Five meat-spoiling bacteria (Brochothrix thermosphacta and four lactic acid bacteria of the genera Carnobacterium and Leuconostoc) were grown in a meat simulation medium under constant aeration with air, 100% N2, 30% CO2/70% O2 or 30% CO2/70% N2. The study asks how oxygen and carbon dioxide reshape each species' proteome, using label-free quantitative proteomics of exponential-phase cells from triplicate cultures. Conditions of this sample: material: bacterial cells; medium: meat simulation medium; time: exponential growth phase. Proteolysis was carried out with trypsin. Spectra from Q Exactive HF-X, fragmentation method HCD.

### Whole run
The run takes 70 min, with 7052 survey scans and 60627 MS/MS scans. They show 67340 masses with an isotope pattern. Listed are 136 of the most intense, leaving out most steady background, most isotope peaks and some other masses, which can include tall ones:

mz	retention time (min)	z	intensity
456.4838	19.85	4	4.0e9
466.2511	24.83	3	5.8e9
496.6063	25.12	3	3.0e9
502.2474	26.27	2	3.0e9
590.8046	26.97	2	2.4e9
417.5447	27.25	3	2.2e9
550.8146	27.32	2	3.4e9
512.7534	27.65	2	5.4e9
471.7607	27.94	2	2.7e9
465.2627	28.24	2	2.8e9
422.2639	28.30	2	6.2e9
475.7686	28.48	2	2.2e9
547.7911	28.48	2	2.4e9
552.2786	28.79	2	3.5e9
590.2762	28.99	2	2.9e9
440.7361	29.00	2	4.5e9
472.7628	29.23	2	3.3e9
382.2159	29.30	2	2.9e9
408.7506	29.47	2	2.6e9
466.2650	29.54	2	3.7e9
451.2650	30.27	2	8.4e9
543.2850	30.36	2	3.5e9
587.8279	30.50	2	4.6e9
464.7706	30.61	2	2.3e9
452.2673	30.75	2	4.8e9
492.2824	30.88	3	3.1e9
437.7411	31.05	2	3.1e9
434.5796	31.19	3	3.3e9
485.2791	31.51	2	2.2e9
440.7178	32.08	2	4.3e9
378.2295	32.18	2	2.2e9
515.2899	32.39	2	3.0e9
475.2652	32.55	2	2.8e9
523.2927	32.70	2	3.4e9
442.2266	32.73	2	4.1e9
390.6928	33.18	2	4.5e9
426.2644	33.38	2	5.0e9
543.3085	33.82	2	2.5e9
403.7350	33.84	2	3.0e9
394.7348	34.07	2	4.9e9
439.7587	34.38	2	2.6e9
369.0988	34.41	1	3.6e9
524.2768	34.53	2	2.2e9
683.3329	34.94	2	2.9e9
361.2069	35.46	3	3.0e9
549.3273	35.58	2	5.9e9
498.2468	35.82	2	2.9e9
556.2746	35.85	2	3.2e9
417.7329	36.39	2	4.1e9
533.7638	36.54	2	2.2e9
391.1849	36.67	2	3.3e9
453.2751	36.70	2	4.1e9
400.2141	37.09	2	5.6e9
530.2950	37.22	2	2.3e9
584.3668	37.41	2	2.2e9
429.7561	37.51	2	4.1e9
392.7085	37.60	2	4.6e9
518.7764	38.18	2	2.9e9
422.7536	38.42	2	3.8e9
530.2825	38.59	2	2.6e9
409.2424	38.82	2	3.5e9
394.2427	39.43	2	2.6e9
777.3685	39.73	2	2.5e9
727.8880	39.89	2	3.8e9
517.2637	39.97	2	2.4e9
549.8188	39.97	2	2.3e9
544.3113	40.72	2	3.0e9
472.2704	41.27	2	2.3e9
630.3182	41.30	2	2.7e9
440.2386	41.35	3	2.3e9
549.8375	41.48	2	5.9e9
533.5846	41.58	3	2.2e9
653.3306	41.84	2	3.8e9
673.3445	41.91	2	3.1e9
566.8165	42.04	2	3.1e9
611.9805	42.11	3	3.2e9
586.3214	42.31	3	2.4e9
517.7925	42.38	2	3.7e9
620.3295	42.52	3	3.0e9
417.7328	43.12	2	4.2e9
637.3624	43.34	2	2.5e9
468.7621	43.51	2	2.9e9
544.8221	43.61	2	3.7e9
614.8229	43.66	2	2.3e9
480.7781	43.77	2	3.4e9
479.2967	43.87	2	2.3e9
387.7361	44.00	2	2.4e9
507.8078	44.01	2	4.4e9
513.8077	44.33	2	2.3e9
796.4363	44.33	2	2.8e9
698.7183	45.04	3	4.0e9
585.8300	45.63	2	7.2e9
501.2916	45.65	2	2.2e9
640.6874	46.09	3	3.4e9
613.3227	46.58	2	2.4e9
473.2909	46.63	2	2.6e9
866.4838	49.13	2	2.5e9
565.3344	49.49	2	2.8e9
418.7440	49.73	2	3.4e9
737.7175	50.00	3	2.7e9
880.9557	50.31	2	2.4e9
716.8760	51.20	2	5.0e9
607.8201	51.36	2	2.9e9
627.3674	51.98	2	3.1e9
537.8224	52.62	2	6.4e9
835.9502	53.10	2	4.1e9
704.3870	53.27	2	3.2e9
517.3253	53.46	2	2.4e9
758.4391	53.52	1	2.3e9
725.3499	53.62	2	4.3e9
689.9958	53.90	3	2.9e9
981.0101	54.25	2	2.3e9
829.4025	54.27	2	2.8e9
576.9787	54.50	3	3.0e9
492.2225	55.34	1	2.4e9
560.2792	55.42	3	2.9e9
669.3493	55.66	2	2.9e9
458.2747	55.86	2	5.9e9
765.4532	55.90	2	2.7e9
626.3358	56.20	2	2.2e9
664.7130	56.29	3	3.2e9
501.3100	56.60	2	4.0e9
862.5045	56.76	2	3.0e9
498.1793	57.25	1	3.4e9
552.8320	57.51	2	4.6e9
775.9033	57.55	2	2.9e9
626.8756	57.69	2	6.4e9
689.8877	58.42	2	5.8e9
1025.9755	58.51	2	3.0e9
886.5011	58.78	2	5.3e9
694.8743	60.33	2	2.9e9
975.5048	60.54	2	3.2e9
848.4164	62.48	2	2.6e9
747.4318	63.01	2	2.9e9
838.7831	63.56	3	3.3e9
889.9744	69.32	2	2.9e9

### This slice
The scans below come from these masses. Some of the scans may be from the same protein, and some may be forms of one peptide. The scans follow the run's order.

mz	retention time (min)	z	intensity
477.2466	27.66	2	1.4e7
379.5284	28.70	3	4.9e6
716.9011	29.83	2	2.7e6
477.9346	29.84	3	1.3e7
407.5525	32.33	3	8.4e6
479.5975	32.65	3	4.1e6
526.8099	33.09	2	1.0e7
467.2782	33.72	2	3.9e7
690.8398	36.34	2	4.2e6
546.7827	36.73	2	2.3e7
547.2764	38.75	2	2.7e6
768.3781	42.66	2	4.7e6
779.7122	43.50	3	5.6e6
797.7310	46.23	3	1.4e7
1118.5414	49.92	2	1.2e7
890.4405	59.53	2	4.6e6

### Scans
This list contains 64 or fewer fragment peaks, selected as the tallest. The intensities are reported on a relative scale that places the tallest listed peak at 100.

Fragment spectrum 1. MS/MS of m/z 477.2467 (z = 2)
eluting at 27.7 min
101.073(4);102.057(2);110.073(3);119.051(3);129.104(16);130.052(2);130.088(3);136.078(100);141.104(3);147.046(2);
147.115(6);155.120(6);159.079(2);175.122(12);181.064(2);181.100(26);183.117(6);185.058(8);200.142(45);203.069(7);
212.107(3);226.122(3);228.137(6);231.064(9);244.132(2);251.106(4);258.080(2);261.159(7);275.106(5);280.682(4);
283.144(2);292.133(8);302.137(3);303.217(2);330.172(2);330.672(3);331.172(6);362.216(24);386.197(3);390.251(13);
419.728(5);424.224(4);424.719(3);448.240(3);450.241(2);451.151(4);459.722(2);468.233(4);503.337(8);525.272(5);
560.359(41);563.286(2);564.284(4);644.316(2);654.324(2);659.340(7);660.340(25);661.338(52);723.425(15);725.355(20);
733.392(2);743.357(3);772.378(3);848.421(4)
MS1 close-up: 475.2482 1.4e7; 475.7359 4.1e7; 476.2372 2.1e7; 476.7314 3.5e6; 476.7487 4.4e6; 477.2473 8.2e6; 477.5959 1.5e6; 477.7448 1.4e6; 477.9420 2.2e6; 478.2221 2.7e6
Ion assignments:
| m/z | ion |
|---|---|
| 175.122 | y(1) |
| 303.217 | y(2) |
| 390.251 | y(3) |
| 503.337 | y(4) |
| 560.359 | y(5) |
| 280.682 | y(5)²⁺ |
| 723.425 | y(6) |
| 362.216 | y(6)²⁺ |
| 419.728 | y(7)²⁺ |
| 231.064 | b(2) |
| 451.151 | b(4) |
| 203.069 | a(2) |
| 136.078 | Imm-Y |
Peptide candidates:
1. DDYGLSKR: 0.99
Source protein: Cell shape-determining protein MreC (mreC, A0AB35FYH9)

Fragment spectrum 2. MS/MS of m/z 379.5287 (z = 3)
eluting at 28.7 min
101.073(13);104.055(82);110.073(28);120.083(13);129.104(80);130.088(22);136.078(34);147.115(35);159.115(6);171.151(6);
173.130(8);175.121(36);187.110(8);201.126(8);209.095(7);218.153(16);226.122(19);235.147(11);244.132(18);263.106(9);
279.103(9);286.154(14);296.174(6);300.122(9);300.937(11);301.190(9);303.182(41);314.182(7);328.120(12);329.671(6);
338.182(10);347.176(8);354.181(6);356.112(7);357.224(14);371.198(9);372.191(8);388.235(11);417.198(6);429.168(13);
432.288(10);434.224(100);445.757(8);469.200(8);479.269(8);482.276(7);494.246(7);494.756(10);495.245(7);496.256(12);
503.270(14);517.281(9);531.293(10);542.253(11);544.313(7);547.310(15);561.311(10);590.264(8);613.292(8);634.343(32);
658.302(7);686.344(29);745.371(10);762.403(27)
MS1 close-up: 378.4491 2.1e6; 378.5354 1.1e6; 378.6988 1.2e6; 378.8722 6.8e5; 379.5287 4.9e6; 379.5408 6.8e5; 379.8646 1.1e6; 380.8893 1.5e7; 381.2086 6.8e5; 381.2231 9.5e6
Ion assignments:
| m/z | ion |
|---|---|
| 175.121 | y(1) |
| 303.182 | y(2) |
| 434.224 | y(3) |
| 547.310 | y(4) |
| 634.343 | y(5) |
| 762.403 | y(6) |
| 445.757 | y(7)²⁺ |
| 503.270 | y(8)²⁺ |
| 590.264 | b(5) |
| 286.154 | y(2)-NH3 |
| 417.198 | y(3)-NH3 |
| 745.371 | y(6)-NH3 |
| 494.756 | y(8)-NH3²⁺ |
| 347.176 | a(3) |
| 372.191 | internal DKQ |
| 101.073 | Imm-Q |
| 104.055 | Imm-M |
Peptide candidates:
1. MDKQSLMQR: 0.99
Source protein: VIT family protein (KII88_09415, A0AB35G1Y1)

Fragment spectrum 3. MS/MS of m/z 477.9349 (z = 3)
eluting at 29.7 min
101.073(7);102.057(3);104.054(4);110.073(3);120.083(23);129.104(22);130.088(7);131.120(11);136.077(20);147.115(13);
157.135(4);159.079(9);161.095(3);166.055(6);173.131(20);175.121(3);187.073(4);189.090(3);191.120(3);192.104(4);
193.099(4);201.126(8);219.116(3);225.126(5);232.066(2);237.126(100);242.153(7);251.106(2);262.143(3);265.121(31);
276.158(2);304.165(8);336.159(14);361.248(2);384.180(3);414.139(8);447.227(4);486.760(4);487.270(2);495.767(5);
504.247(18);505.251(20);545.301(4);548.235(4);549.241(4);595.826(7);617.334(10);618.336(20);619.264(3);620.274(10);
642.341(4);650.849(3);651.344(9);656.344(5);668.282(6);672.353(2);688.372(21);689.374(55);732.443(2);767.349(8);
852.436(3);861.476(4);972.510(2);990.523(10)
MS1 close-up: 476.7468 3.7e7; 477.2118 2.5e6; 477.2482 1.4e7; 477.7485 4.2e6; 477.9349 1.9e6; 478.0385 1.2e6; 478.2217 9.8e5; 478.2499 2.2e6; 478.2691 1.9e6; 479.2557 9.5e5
Ion assignments:
| m/z | ion |
|---|---|
| 147.115 | y(1) |
| 361.248 | y(3) |
| 732.443 | y(6) |
| 861.476 | y(7) |
| 990.523 | y(8) |
| 495.767 | y(8)²⁺ |
| 545.301 | y(9)²⁺ |
| 595.826 | y(10)²⁺ |
| 242.153 | b(2) |
| 129.104 | y(1)-H2O |
| 130.088 | y(1)-NH3 |
| 972.510 | y(8)-H2O |
| 486.760 | y(8)-H2O²⁺ |
| 650.849 | y(11)-H2O²⁺ |
| 651.344 | y(11)-NH3²⁺ |
| 225.126 | b(2)-NH3 |
| 101.073 | Imm-Q |
| 102.057 | Imm-E |
Peptide candidates:
1. LQTVEEENKTLK: 0.90
Source protein: Cell shape-determining protein MreC (mreC, A0AB35FYH9)

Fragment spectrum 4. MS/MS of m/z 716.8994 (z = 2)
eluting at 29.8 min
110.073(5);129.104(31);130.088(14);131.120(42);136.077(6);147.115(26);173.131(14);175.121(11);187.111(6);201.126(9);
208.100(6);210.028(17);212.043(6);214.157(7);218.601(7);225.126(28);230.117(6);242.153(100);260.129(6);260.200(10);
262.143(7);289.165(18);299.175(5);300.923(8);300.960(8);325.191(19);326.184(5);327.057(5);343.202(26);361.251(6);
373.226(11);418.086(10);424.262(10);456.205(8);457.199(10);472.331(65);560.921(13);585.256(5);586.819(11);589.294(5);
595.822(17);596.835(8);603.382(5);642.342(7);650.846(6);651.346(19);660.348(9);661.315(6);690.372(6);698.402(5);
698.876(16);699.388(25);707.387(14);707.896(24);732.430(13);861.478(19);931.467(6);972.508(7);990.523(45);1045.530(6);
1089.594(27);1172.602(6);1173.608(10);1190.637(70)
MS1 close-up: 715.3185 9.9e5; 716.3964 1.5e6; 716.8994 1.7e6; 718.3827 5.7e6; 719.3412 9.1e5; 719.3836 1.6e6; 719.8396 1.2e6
Ion assignments:
| m/z | ion |
|---|---|
| 147.115 | y(1) |
| 260.200 | y(2) |
| 361.251 | y(3) |
| 732.430 | y(6) |
| 861.478 | y(7) |
| 990.523 | y(8) |
| 1089.594 | y(9) |
| 1190.637 | y(10) |
| 595.822 | y(10)²⁺ |
| 242.153 | b(2) |
| 343.202 | b(3) |
| 1172.602 | b(10) |
| 129.104 | y(1)-H2O |
| 130.088 | y(1)-NH3 |
| 972.508 | y(8)-H2O |
| 1173.608 | y(10)-NH3 |
| 586.819 | y(10)-H2O²⁺ |
| 650.846 | y(11)-H2O²⁺ |
| 651.346 | y(11)-NH3²⁺ |
| 225.126 | b(2)-NH3 |
| 325.191 | b(3)-H2O |
| 424.262 | b(4)-H2O |
| 214.157 | a(2) |
| 707.387 | precursor-H2O²⁺ |
| 173.131 | internal TV-CO |
| 201.126 | internal TV |
| 230.117 | internal QT |
Peptide candidates:
1. LQTVEEENKTLK via the M+1 peak: 0.99
Source protein: Cell shape-determining protein MreC (mreC, A0AB35FYH9)

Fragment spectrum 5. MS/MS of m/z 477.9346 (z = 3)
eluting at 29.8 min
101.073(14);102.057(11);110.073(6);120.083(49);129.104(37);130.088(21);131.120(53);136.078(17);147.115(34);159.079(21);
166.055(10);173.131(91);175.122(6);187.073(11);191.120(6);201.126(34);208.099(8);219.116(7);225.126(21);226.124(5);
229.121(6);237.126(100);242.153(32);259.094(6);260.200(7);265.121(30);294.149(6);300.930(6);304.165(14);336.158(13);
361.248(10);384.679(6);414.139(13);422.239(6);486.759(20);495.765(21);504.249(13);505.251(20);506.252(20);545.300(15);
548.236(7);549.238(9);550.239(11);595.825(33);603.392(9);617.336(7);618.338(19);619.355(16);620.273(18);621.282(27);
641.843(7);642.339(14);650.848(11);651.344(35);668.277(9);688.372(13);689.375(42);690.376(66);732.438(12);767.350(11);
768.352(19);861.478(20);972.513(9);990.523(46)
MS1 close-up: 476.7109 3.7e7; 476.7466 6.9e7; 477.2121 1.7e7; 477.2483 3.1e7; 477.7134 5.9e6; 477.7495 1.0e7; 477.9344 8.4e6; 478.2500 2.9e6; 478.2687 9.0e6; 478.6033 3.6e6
Same precursor as scan 3 and at about the same time. Recurring here: that scan's y(1), y(3), y(6), y(7), y(8), y(8)²⁺, y(9)²⁺ and y(10)²⁺.
Ion assignments:
| m/z | ion |
|---|---|
| 147.115 | y(1) |
| 260.200 | y(2) |
| 361.248 | y(3) |
| 603.392 | y(5) |
| 732.438 | y(6) |
| 861.478 | y(7) |
| 990.523 | y(8) |
| 495.765 | y(8)²⁺ |
| 545.300 | y(9)²⁺ |
| 595.825 | y(10)²⁺ |
| 242.153 | b(2) |
| 129.104 | y(1)-H2O |
| 130.088 | y(1)-NH3 |
| 422.239 | y(7)-H2O²⁺ |
| 972.513 | y(8)-H2O |
| 486.759 | y(8)-H2O²⁺ |
| 650.848 | y(11)-H2O²⁺ |
| 651.344 | y(11)-NH3²⁺ |
| 225.126 | b(2)-NH3 |
| 101.073 | Imm-Q |
| 102.057 | Imm-E |
Peptide candidates:
1. LQTVEEENKTLK: 0.99
Source protein: Cell shape-determining protein MreC (mreC, A0AB35FYH9)

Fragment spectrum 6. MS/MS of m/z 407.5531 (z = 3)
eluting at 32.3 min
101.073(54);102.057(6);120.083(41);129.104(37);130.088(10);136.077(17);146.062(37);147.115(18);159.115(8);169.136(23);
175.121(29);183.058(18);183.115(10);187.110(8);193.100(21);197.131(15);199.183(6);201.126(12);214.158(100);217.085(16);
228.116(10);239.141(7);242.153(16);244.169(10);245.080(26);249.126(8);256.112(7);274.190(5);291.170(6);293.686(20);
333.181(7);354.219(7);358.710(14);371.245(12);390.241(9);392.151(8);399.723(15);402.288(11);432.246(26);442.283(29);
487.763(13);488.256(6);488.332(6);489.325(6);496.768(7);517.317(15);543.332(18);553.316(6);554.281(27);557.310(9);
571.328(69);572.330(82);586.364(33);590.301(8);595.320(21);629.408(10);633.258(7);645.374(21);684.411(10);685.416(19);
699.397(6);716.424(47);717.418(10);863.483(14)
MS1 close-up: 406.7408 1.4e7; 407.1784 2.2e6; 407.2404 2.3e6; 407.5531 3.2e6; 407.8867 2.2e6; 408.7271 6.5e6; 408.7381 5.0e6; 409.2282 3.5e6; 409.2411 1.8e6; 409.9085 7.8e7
Ion assignments:
| m/z | ion |
|---|---|
| 175.121 | y(1) |
| 274.190 | y(2) |
| 402.288 | y(3) |
| 517.317 | y(4) |
| 645.374 | y(5) |
| 358.710 | y(6)²⁺ |
| 863.483 | y(7) |
| 432.246 | y(7)²⁺ |
| 496.768 | y(8)²⁺ |
| 554.281 | y(9)²⁺ |
| 487.763 | y(8)-H2O²⁺ |
| 488.256 | y(8)-NH3²⁺ |
| 201.126 | a(2) |
| 101.073 | Imm-Q |
| 102.057 | Imm-E |
| 120.083 | Imm-F |
Peptide candidates:
1. IDEFAQDKVR: 0.99
Source protein: Cell shape-determining protein MreC (mreC, A0AB35FYH9)

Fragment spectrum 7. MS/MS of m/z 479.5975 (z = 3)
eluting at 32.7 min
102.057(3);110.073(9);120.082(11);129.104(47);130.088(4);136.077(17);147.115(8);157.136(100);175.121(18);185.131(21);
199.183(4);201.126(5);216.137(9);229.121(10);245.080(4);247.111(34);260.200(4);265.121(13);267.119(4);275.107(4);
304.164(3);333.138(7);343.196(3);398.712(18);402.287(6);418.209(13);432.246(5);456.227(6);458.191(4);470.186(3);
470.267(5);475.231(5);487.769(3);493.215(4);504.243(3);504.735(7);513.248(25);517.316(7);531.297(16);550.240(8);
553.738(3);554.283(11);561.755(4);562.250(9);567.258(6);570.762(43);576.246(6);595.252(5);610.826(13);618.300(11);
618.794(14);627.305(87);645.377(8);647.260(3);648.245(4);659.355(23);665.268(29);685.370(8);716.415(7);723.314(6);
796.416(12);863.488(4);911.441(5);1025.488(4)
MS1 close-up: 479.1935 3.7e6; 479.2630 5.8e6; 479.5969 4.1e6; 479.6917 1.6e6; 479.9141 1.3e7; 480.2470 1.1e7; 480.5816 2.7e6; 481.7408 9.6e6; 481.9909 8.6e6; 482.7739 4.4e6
Ion assignments:
| m/z | ion |
|---|---|
| 175.121 | y(1) |
| 402.287 | y(3) |
| 517.316 | y(4) |
| 645.377 | y(5) |
| 716.415 | y(6) |
| 863.488 | y(7) |
| 432.246 | y(7)²⁺ |
| 554.283 | y(9)²⁺ |
| 610.826 | y(10)²⁺ |
| 216.137 | b(2) |
| 102.057 | Imm-E |
| 120.082 | Imm-F |
Peptide candidates:
1. SKIDEFAQDKVR via the M+1 peak: 0.90
Source protein: Cell shape-determining protein MreC (mreC, A0AB35FYH9)

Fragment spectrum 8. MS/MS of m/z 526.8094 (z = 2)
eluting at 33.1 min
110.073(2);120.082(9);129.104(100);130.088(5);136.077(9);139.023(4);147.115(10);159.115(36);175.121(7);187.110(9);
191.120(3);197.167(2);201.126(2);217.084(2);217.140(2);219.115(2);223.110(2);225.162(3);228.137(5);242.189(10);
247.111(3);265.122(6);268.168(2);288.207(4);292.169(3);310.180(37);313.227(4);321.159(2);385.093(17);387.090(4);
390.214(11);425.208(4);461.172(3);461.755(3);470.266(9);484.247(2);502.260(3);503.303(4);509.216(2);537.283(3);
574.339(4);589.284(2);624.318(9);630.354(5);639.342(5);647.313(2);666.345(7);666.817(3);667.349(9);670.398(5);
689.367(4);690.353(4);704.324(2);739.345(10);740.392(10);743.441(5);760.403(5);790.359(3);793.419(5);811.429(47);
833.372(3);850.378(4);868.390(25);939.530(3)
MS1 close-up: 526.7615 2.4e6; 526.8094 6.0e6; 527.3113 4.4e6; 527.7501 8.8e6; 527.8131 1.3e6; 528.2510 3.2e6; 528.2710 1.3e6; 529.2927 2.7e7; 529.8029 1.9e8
Ion assignments:
| m/z | ion |
|---|---|
| 147.115 | y(1) |
| 310.180 | y(2) |
| 425.208 | y(3) |
| 639.342 | y(5) |
| 740.392 | y(6) |
| 811.429 | y(7) |
| 939.530 | y(8) |
| 470.266 | y(8)²⁺ |
| 242.189 | b(2) |
| 313.227 | b(3) |
| 743.441 | b(7) |
| 129.104 | y(1)-H2O |
| 130.088 | y(1)-NH3 |
| 292.169 | y(2)-H2O |
| 793.419 | y(7)-H2O |
| 461.755 | y(8)-NH3²⁺ |
| 225.162 | b(2)-NH3 |
| 136.077 | Imm-Y |
Peptide candidates:
1. LKATLTDYK: 0.99
Source protein: Cell shape-determining protein MreC (mreC, A0AB35FYH9)
Likely also present: SVEDSFNTR [z=2] - y(1) 175.121, b(2) 187.110, y(3) 390.214, y(4) 537.283, y(5) 624.318, y(6) 739.345, y(7) 868.390

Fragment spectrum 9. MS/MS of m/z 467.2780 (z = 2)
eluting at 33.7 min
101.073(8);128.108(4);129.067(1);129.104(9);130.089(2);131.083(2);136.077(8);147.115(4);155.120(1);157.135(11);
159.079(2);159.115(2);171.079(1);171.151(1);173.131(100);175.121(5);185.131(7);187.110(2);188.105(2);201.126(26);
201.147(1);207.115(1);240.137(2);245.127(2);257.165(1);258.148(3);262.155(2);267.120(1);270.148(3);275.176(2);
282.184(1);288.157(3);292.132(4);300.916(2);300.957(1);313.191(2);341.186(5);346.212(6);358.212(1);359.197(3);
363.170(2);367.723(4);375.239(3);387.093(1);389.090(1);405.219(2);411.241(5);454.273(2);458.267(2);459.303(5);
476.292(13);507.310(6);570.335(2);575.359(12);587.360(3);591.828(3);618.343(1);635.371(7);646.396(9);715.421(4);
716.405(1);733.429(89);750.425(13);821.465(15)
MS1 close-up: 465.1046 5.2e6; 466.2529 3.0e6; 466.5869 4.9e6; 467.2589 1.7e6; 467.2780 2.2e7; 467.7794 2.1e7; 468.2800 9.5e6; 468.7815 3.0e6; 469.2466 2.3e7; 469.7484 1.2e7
Ion assignments:
| m/z | ion |
|---|---|
| 175.121 | y(1) |
| 262.155 | y(2) |
| 375.239 | y(3) |
| 476.292 | y(4) |
| 575.359 | y(5) |
| 646.396 | y(6) |
| 733.429 | y(7) |
| 201.126 | b(2) |
| 288.157 | b(3) |
| 359.197 | b(4) |
| 458.267 | b(5) |
| 245.127 | y(2)-NH3 |
| 358.212 | y(3)-NH3 |
| 715.421 | y(7)-H2O |
| 716.405 | y(7)-NH3 |
| 270.148 | b(3)-H2O |
| 341.186 | b(4)-H2O |
| 173.131 | a(2) |
| 131.083 | internal SA-CO |
| 159.079 | internal SA |
| 159.115 | internal VS-CO |
| 187.110 | internal VS |
| 240.137 | internal VSA-H2O |
| 258.148 | internal VSA |
Peptide candidates:
1. TVSAVTISR: 0.99
Source protein: Cell shape-determining protein MreC (mreC, A0AB35FYH9)

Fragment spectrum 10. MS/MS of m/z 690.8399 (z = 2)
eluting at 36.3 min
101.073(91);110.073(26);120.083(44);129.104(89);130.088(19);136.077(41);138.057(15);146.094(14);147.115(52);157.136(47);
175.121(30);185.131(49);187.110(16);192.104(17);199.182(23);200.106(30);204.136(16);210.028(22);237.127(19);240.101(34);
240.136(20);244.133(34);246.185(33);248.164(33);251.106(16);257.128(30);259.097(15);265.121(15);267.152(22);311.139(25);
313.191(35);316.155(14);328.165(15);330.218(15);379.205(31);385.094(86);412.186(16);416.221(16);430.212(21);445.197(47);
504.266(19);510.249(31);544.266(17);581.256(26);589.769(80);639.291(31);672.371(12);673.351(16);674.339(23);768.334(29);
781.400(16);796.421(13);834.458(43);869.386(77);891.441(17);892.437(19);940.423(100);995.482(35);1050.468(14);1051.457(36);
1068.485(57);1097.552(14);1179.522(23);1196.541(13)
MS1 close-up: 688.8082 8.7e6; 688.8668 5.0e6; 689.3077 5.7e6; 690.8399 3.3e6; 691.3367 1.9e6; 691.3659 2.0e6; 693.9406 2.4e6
Ion assignments:
| m/z | ion |
|---|---|
| 147.115 | y(1) |
| 248.164 | y(2) |
| 379.205 | y(3) |
| 510.249 | y(4) |
| 639.291 | y(5) |
| 768.334 | y(6) |
| 869.386 | y(7) |
| 940.423 | y(8) |
| 1068.485 | y(9) |
| 1196.541 | y(10) |
| 185.131 | b(2) |
| 313.191 | b(3) |
| 129.104 | y(1)-H2O |
| 130.088 | y(1)-NH3 |
| 1050.468 | y(9)-H2O |
| 1051.457 | y(9)-NH3 |
| 1179.522 | y(10)-NH3 |
| 589.769 | y(10)-H2O²⁺ |
| 157.136 | a(2) |
| 328.165 | internal AQQ |
| 101.073 | Imm-Q |
Peptide candidates:
1. LAQQATEEMMTK: 0.99
Source protein: VIT family protein (KII88_09415, A0AB35G1Y1)

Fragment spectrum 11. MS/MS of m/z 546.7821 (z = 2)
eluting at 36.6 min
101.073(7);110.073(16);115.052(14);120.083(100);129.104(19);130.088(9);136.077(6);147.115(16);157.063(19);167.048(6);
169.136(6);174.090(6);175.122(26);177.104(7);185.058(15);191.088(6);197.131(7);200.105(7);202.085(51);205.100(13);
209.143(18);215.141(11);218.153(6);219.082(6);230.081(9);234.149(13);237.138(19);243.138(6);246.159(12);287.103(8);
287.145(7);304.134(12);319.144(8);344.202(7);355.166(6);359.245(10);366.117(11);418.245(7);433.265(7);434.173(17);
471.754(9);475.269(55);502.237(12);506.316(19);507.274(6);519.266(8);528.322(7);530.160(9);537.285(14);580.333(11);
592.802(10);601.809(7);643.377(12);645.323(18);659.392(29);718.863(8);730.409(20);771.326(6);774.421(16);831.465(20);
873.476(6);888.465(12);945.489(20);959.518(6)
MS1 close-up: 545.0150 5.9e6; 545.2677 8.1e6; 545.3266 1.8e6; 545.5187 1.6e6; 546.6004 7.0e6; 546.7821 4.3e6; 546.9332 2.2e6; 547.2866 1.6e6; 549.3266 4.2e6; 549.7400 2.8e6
Ion assignments:
| m/z | ion |
|---|---|
| 175.122 | y(1) |
| 418.245 | y(4) |
| 475.269 | y(5) |
| 659.392 | y(7) |
| 774.421 | y(8) |
| 888.465 | y(9) |
| 945.489 | y(10) |
| 205.100 | b(2) |
| 319.144 | b(3) |
| 434.173 | b(4) |
| 177.104 | a(2) |
| 287.103 | internal GND |
| 120.083 | Imm-F |
Peptide candidates:
1. FGNDLAGGVSR: 0.99
Source protein: Cell shape-determining protein MreC (mreC, A0AB35FYH9)

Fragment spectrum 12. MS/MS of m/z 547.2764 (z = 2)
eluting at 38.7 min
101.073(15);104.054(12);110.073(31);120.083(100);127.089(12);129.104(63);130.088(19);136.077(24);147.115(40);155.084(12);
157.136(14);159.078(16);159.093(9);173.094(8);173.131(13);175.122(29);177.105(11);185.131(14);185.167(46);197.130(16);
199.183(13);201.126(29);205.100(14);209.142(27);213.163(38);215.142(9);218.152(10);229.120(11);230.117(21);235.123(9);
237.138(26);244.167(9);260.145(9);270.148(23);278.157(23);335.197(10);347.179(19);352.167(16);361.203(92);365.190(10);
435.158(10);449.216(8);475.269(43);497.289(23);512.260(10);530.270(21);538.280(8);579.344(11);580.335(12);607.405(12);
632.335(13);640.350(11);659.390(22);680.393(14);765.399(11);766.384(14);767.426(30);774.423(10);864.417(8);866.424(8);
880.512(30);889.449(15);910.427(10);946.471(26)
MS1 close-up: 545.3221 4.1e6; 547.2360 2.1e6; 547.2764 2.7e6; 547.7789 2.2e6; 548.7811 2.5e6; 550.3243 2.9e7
Relative to scan 11, the neutral mass is about 0.99 Da heavier. The peaks in common include that scan's b(2), y(1), y(5), y(7) and y(8). Shifted by that mass: that scan's b(4) to 435.158, y(9) to 889.449, y(10) to 946.471.
Ion assignments:
| m/z | ion |
|---|---|
| 175.122 | y(1) |
| 475.269 | y(5) |
| 659.390 | y(7) |
| 774.423 | y(8) |
| 889.449 | y(9) |
| 946.471 | y(10) |
| 205.100 | b(2) |
| 435.158 | b(4) |
| 177.105 | a(2) |
| 120.083 | Imm-F |
Peptide candidates:
1. FGN[Deamidated]DLAGGVSR: 0.99
Source protein: Cell shape-determining protein MreC (mreC, A0AB35FYH9)

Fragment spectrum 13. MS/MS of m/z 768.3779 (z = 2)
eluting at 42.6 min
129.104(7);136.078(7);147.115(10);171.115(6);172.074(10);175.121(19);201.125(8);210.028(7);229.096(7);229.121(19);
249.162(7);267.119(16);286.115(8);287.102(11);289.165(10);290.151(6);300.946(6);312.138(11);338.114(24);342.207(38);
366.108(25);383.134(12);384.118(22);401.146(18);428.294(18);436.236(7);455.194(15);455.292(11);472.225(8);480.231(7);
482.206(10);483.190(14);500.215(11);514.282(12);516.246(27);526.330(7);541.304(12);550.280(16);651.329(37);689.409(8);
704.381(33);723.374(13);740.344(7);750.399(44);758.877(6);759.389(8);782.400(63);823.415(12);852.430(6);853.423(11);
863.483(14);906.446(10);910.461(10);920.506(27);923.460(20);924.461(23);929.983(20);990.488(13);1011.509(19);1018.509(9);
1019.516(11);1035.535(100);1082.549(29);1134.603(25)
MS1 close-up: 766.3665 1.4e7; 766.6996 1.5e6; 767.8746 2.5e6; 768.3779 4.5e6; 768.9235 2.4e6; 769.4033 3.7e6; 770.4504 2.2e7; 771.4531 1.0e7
Ion assignments:
| m/z | ion |
|---|---|
| 175.121 | y(1) |
| 289.165 | y(2) |
| 436.236 | y(3) |
| 1035.535 | y(9) |
| 1134.603 | y(10) |
| 229.096 | b(3) |
| 286.115 | b(4) |
| 401.146 | b(5) |
| 500.215 | b(6) |
| 1018.509 | y(9)-NH3 |
| 383.134 | b(5)-H2O |
| 384.118 | b(5)-NH3 |
| 482.206 | b(6)-H2O |
| 483.190 | b(6)-NH3 |
| 472.225 | a(6) |
| 758.877 | precursor-H2O²⁺ |
| 287.102 | internal NGD |
| 1019.516 | y(9)-NH3 M+1 |
Peptide candidates:
1. GGNGDVNGIVTDFNR via the M+1 peak: 0.99
Source protein: Cell shape-determining protein MreC (mreC, A0AB35FYH9) (or a close relative)

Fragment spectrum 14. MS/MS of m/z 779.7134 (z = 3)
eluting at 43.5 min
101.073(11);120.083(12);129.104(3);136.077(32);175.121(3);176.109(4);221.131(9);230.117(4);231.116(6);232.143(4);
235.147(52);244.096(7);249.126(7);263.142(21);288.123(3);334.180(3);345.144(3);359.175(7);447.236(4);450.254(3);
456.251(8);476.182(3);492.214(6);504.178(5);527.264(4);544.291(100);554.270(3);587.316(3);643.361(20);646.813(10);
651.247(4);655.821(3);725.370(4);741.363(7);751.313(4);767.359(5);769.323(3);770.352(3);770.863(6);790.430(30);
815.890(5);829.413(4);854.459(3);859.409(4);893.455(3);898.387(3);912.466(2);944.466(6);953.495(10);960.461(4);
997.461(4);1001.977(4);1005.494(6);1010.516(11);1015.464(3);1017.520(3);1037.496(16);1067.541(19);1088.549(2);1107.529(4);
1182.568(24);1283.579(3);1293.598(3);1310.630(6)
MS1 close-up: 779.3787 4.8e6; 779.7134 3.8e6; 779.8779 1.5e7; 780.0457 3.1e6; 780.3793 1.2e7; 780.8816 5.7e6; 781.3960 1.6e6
Ion assignments:
| m/z | ion |
|---|---|
| 1283.579 | y(11) |
| 767.359 | y(13)²⁺ |
| 815.890 | y(14)²⁺ |
| 859.409 | y(15)²⁺ |
| 944.466 | y(17)²⁺ |
| 1001.977 | y(18)²⁺ |
| 1037.496 | y(19)²⁺ |
| 263.142 | b(2) |
| 334.180 | b(3) |
| 129.104 | y(1)-H2O |
| 912.466 | y(17)-CH4SO²⁺ |
| 1005.494 | y(19)-CH4SO²⁺ |
| 235.147 | a(2) |
| 244.096 | internal ADG |
| 450.254 | internal HLAQ |
| 101.073 | Imm-Q |
| 136.077 | Imm-Y |
Peptide candidates:
1. YVADGISPHLAQQATEEM[Oxidation]MTK via the M+1 peak: 0.50
2. YVADGISPHLAQQATEEMM[Oxidation]TK via the M+1 peak: 0.40
Localization is not certain.
Source protein: VIT family protein (KII88_09415, A0AB35G1Y1)

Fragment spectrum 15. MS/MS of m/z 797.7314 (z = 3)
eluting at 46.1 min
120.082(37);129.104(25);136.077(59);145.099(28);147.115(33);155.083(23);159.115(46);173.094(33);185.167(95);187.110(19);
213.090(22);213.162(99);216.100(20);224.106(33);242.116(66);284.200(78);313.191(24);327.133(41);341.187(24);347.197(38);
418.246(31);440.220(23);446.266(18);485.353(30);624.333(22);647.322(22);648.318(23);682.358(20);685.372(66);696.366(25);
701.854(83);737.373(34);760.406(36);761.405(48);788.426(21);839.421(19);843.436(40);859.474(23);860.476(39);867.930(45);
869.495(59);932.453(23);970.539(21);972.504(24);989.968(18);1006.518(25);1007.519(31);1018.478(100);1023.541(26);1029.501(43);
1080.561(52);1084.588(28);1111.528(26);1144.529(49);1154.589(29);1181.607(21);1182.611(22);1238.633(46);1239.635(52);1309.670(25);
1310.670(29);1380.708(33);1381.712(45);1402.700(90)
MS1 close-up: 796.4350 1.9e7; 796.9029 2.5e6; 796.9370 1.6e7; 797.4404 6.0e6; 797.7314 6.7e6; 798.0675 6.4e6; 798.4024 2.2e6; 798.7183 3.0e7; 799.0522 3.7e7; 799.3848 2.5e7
Ion assignments:
| m/z | ion |
|---|---|
| 147.115 | y(1) |
| 347.197 | y(3) |
| 446.266 | y(4) |
| 696.366 | y(6) |
| 843.436 | y(7) |
| 1029.501 | y(9) |
| 1144.529 | y(10) |
| 685.372 | b(6) |
| 869.495 | b(8) |
| 970.539 | b(9) |
| 1084.588 | b(10) |
| 624.333 | b(11)²⁺ |
| 129.104 | y(1)-H2O |
| 120.082 | Imm-F |
| 136.077 | Imm-Y |
Peptide candidates:
1. RVQTEALATNYDGEFSYVAEK: 0.99
Source protein: VIT family protein (KII88_09415, A0AB35G1Y1)
Likely also present: IVAAGTGYVLNDGSVR [z=2] - b(2) 213.162, b(3) 284.200, y(4) 418.246, y(6) 647.322, y(7) 760.406, y(8) 859.474

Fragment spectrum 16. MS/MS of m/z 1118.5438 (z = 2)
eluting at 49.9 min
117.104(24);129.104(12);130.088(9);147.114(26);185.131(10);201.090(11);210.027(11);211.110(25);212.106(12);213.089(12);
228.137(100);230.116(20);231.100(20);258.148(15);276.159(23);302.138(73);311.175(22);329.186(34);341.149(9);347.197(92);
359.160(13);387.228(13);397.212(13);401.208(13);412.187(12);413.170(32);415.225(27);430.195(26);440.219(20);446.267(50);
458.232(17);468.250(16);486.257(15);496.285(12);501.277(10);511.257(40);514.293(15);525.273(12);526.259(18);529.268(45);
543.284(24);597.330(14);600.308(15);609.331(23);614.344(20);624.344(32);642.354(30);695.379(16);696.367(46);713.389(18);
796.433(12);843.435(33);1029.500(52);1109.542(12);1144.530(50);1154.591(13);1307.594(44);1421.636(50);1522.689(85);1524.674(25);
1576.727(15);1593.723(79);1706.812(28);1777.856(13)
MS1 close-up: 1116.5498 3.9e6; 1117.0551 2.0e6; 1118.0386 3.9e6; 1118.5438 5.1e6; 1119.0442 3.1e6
Ion assignments:
| m/z | ion |
|---|---|
| 147.114 | y(1) |
| 276.159 | y(2) |
| 347.197 | y(3) |
| 446.267 | y(4) |
| 609.331 | y(5) |
| 696.367 | y(6) |
| 843.435 | y(7) |
| 1029.500 | y(9) |
| 1144.530 | y(10) |
| 1307.594 | y(11) |
| 1421.636 | y(12) |
| 1522.689 | y(13) |
| 1593.723 | y(14) |
| 1706.812 | y(15) |
| 1777.856 | y(16) |
| 228.137 | b(2) |
| 329.186 | b(3) |
| 458.232 | b(4) |
| 529.268 | b(5) |
| 642.354 | b(6) |
| 713.389 | b(7) |
| 129.104 | y(1)-H2O |
| 130.088 | y(1)-NH3 |
| 258.148 | y(2)-H2O |
| 211.110 | b(2)-NH3 |
| 311.175 | b(3)-H2O |
| 440.219 | b(4)-H2O |
| 511.257 | b(5)-H2O |
| 624.344 | b(6)-H2O |
| 695.379 | b(7)-H2O |
| 796.433 | b(8)-H2O |
| 501.277 | a(5) |
| 185.131 | internal AL |
| 201.090 | internal EA |
| 212.106 | internal QT-H2O |
| 213.089 | internal TE-H2O |
| 230.116 | internal QT |
| 231.100 | internal TE |
| 302.138 | internal TEA |
| 341.149 | internal QTE-H2O |
| 359.160 | internal QTE |
| 415.225 | internal TEAL |
Peptide candidates:
1. VQTEALATNYDGEFSYVAEK via the M+1 peak: 0.99
Source protein: VIT family protein (KII88_09415, A0AB35G1Y1)

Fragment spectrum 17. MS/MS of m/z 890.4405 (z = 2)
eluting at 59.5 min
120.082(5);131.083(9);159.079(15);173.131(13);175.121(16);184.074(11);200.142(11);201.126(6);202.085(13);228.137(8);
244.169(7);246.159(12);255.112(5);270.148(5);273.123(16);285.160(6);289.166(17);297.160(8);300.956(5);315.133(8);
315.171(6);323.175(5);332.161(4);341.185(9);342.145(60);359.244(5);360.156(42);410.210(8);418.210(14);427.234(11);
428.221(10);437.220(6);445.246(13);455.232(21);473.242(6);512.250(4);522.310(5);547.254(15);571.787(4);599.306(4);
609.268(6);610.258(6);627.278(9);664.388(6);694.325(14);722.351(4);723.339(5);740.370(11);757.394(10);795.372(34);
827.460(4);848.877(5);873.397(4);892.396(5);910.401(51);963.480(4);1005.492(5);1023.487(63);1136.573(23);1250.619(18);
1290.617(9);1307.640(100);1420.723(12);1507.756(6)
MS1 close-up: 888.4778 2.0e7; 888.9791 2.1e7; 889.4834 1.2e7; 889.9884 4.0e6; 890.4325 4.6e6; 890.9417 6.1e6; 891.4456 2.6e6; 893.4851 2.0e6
Ion assignments:
| m/z | ion |
|---|---|
| 175.121 | y(1) |
| 289.166 | y(2) |
| 418.210 | y(3) |
| 547.254 | y(4) |
| 694.325 | y(5) |
| 795.372 | y(6) |
| 910.401 | y(7) |
| 1023.487 | y(8) |
| 512.250 | y(8)²⁺ |
| 1136.573 | y(9) |
| 1250.619 | y(10) |
| 1307.640 | y(11) |
| 1420.723 | y(12) |
| 1507.756 | y(13) |
| 159.079 | b(2) |
| 273.123 | b(3) |
| 360.156 | b(4) |
| 473.242 | b(5) |
| 757.394 | b(8) |
| 892.396 | y(7)-H2O |
| 1290.617 | y(11)-NH3 |
| 255.112 | b(3)-H2O |
| 342.145 | b(4)-H2O |
| 455.232 | b(5)-H2O |
| 627.278 | b(7)-NH3 |
| 740.370 | b(8)-NH3 |
| 131.083 | a(2) |
| 332.161 | a(4) |
| 445.246 | a(5) |
| 173.131 | internal SI-CO |
| 184.074 | internal NS-H2O |
| 200.142 | internal NL-CO |
| 201.126 | internal SI |
| 202.085 | internal NS |
| 228.137 | internal NL |
| 285.160 | internal IGN |
| 297.160 | internal NSI-H2O |
| 315.171 | internal NSI |
| 120.082 | Imm-F |
Peptide candidates:
1. SANSIGNLLDTFEENR: 0.99
Source protein: Cell shape-determining protein MreC (mreC, A0AB35FYH9)

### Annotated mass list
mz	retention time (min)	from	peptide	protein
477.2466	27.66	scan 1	DDYGLSKR	mreC
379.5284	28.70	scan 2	MDKQSLMQR	VIT family protein (A0AB35G1Y1)
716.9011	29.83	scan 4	LQTVEEENKTLK via the M+1 peak	mreC
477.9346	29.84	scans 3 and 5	LQTVEEENKTLK	mreC
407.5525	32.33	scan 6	IDEFAQDKVR	mreC
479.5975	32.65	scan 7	SKIDEFAQDKVR via the M+1 peak	mreC
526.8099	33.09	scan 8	LKATLTDYK	mreC
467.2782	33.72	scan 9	TVSAVTISR	mreC
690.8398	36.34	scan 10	LAQQATEEMMTK	VIT family protein (A0AB35G1Y1)
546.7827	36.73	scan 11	FGNDLAGGVSR	mreC
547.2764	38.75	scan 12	FGN[Deamidated]DLAGGVSR	mreC
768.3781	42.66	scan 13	GGNGDVNGIVTDFNR via the M+1 peak	mreC (or a close relative)
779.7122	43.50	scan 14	YVADGISPHLAQQATEEM[Oxidation]MTK via the M+1 peak (site uncertain)	VIT family protein (A0AB35G1Y1)
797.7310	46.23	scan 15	RVQTEALATNYDGEFSYVAEK	VIT family protein (A0AB35G1Y1)
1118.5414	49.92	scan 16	VQTEALATNYDGEFSYVAEK via the M+1 peak	VIT family protein (A0AB35G1Y1)
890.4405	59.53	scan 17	SANSIGNLLDTFEENR	mreC

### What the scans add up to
- Scans 1, 3, 4, 5, 6, 7, 8, 9, 11, 12, 13 and 17: 9 peptides of Cell shape-determining protein MreC (mreC, A0AB35FYH9). These scans cover residues 43-53, 65-80, 84-107, 112-129, 193-207 and 253-260 of its 285 residues. 1 of the peptides could also come from a close relative.
- Scans 2, 10, 14, 15 and 16: 5 peptides of VIT family protein (KII88_09415, A0AB35G1Y1). These scans cover residues 1-9 and 79-120 of its 224 residues.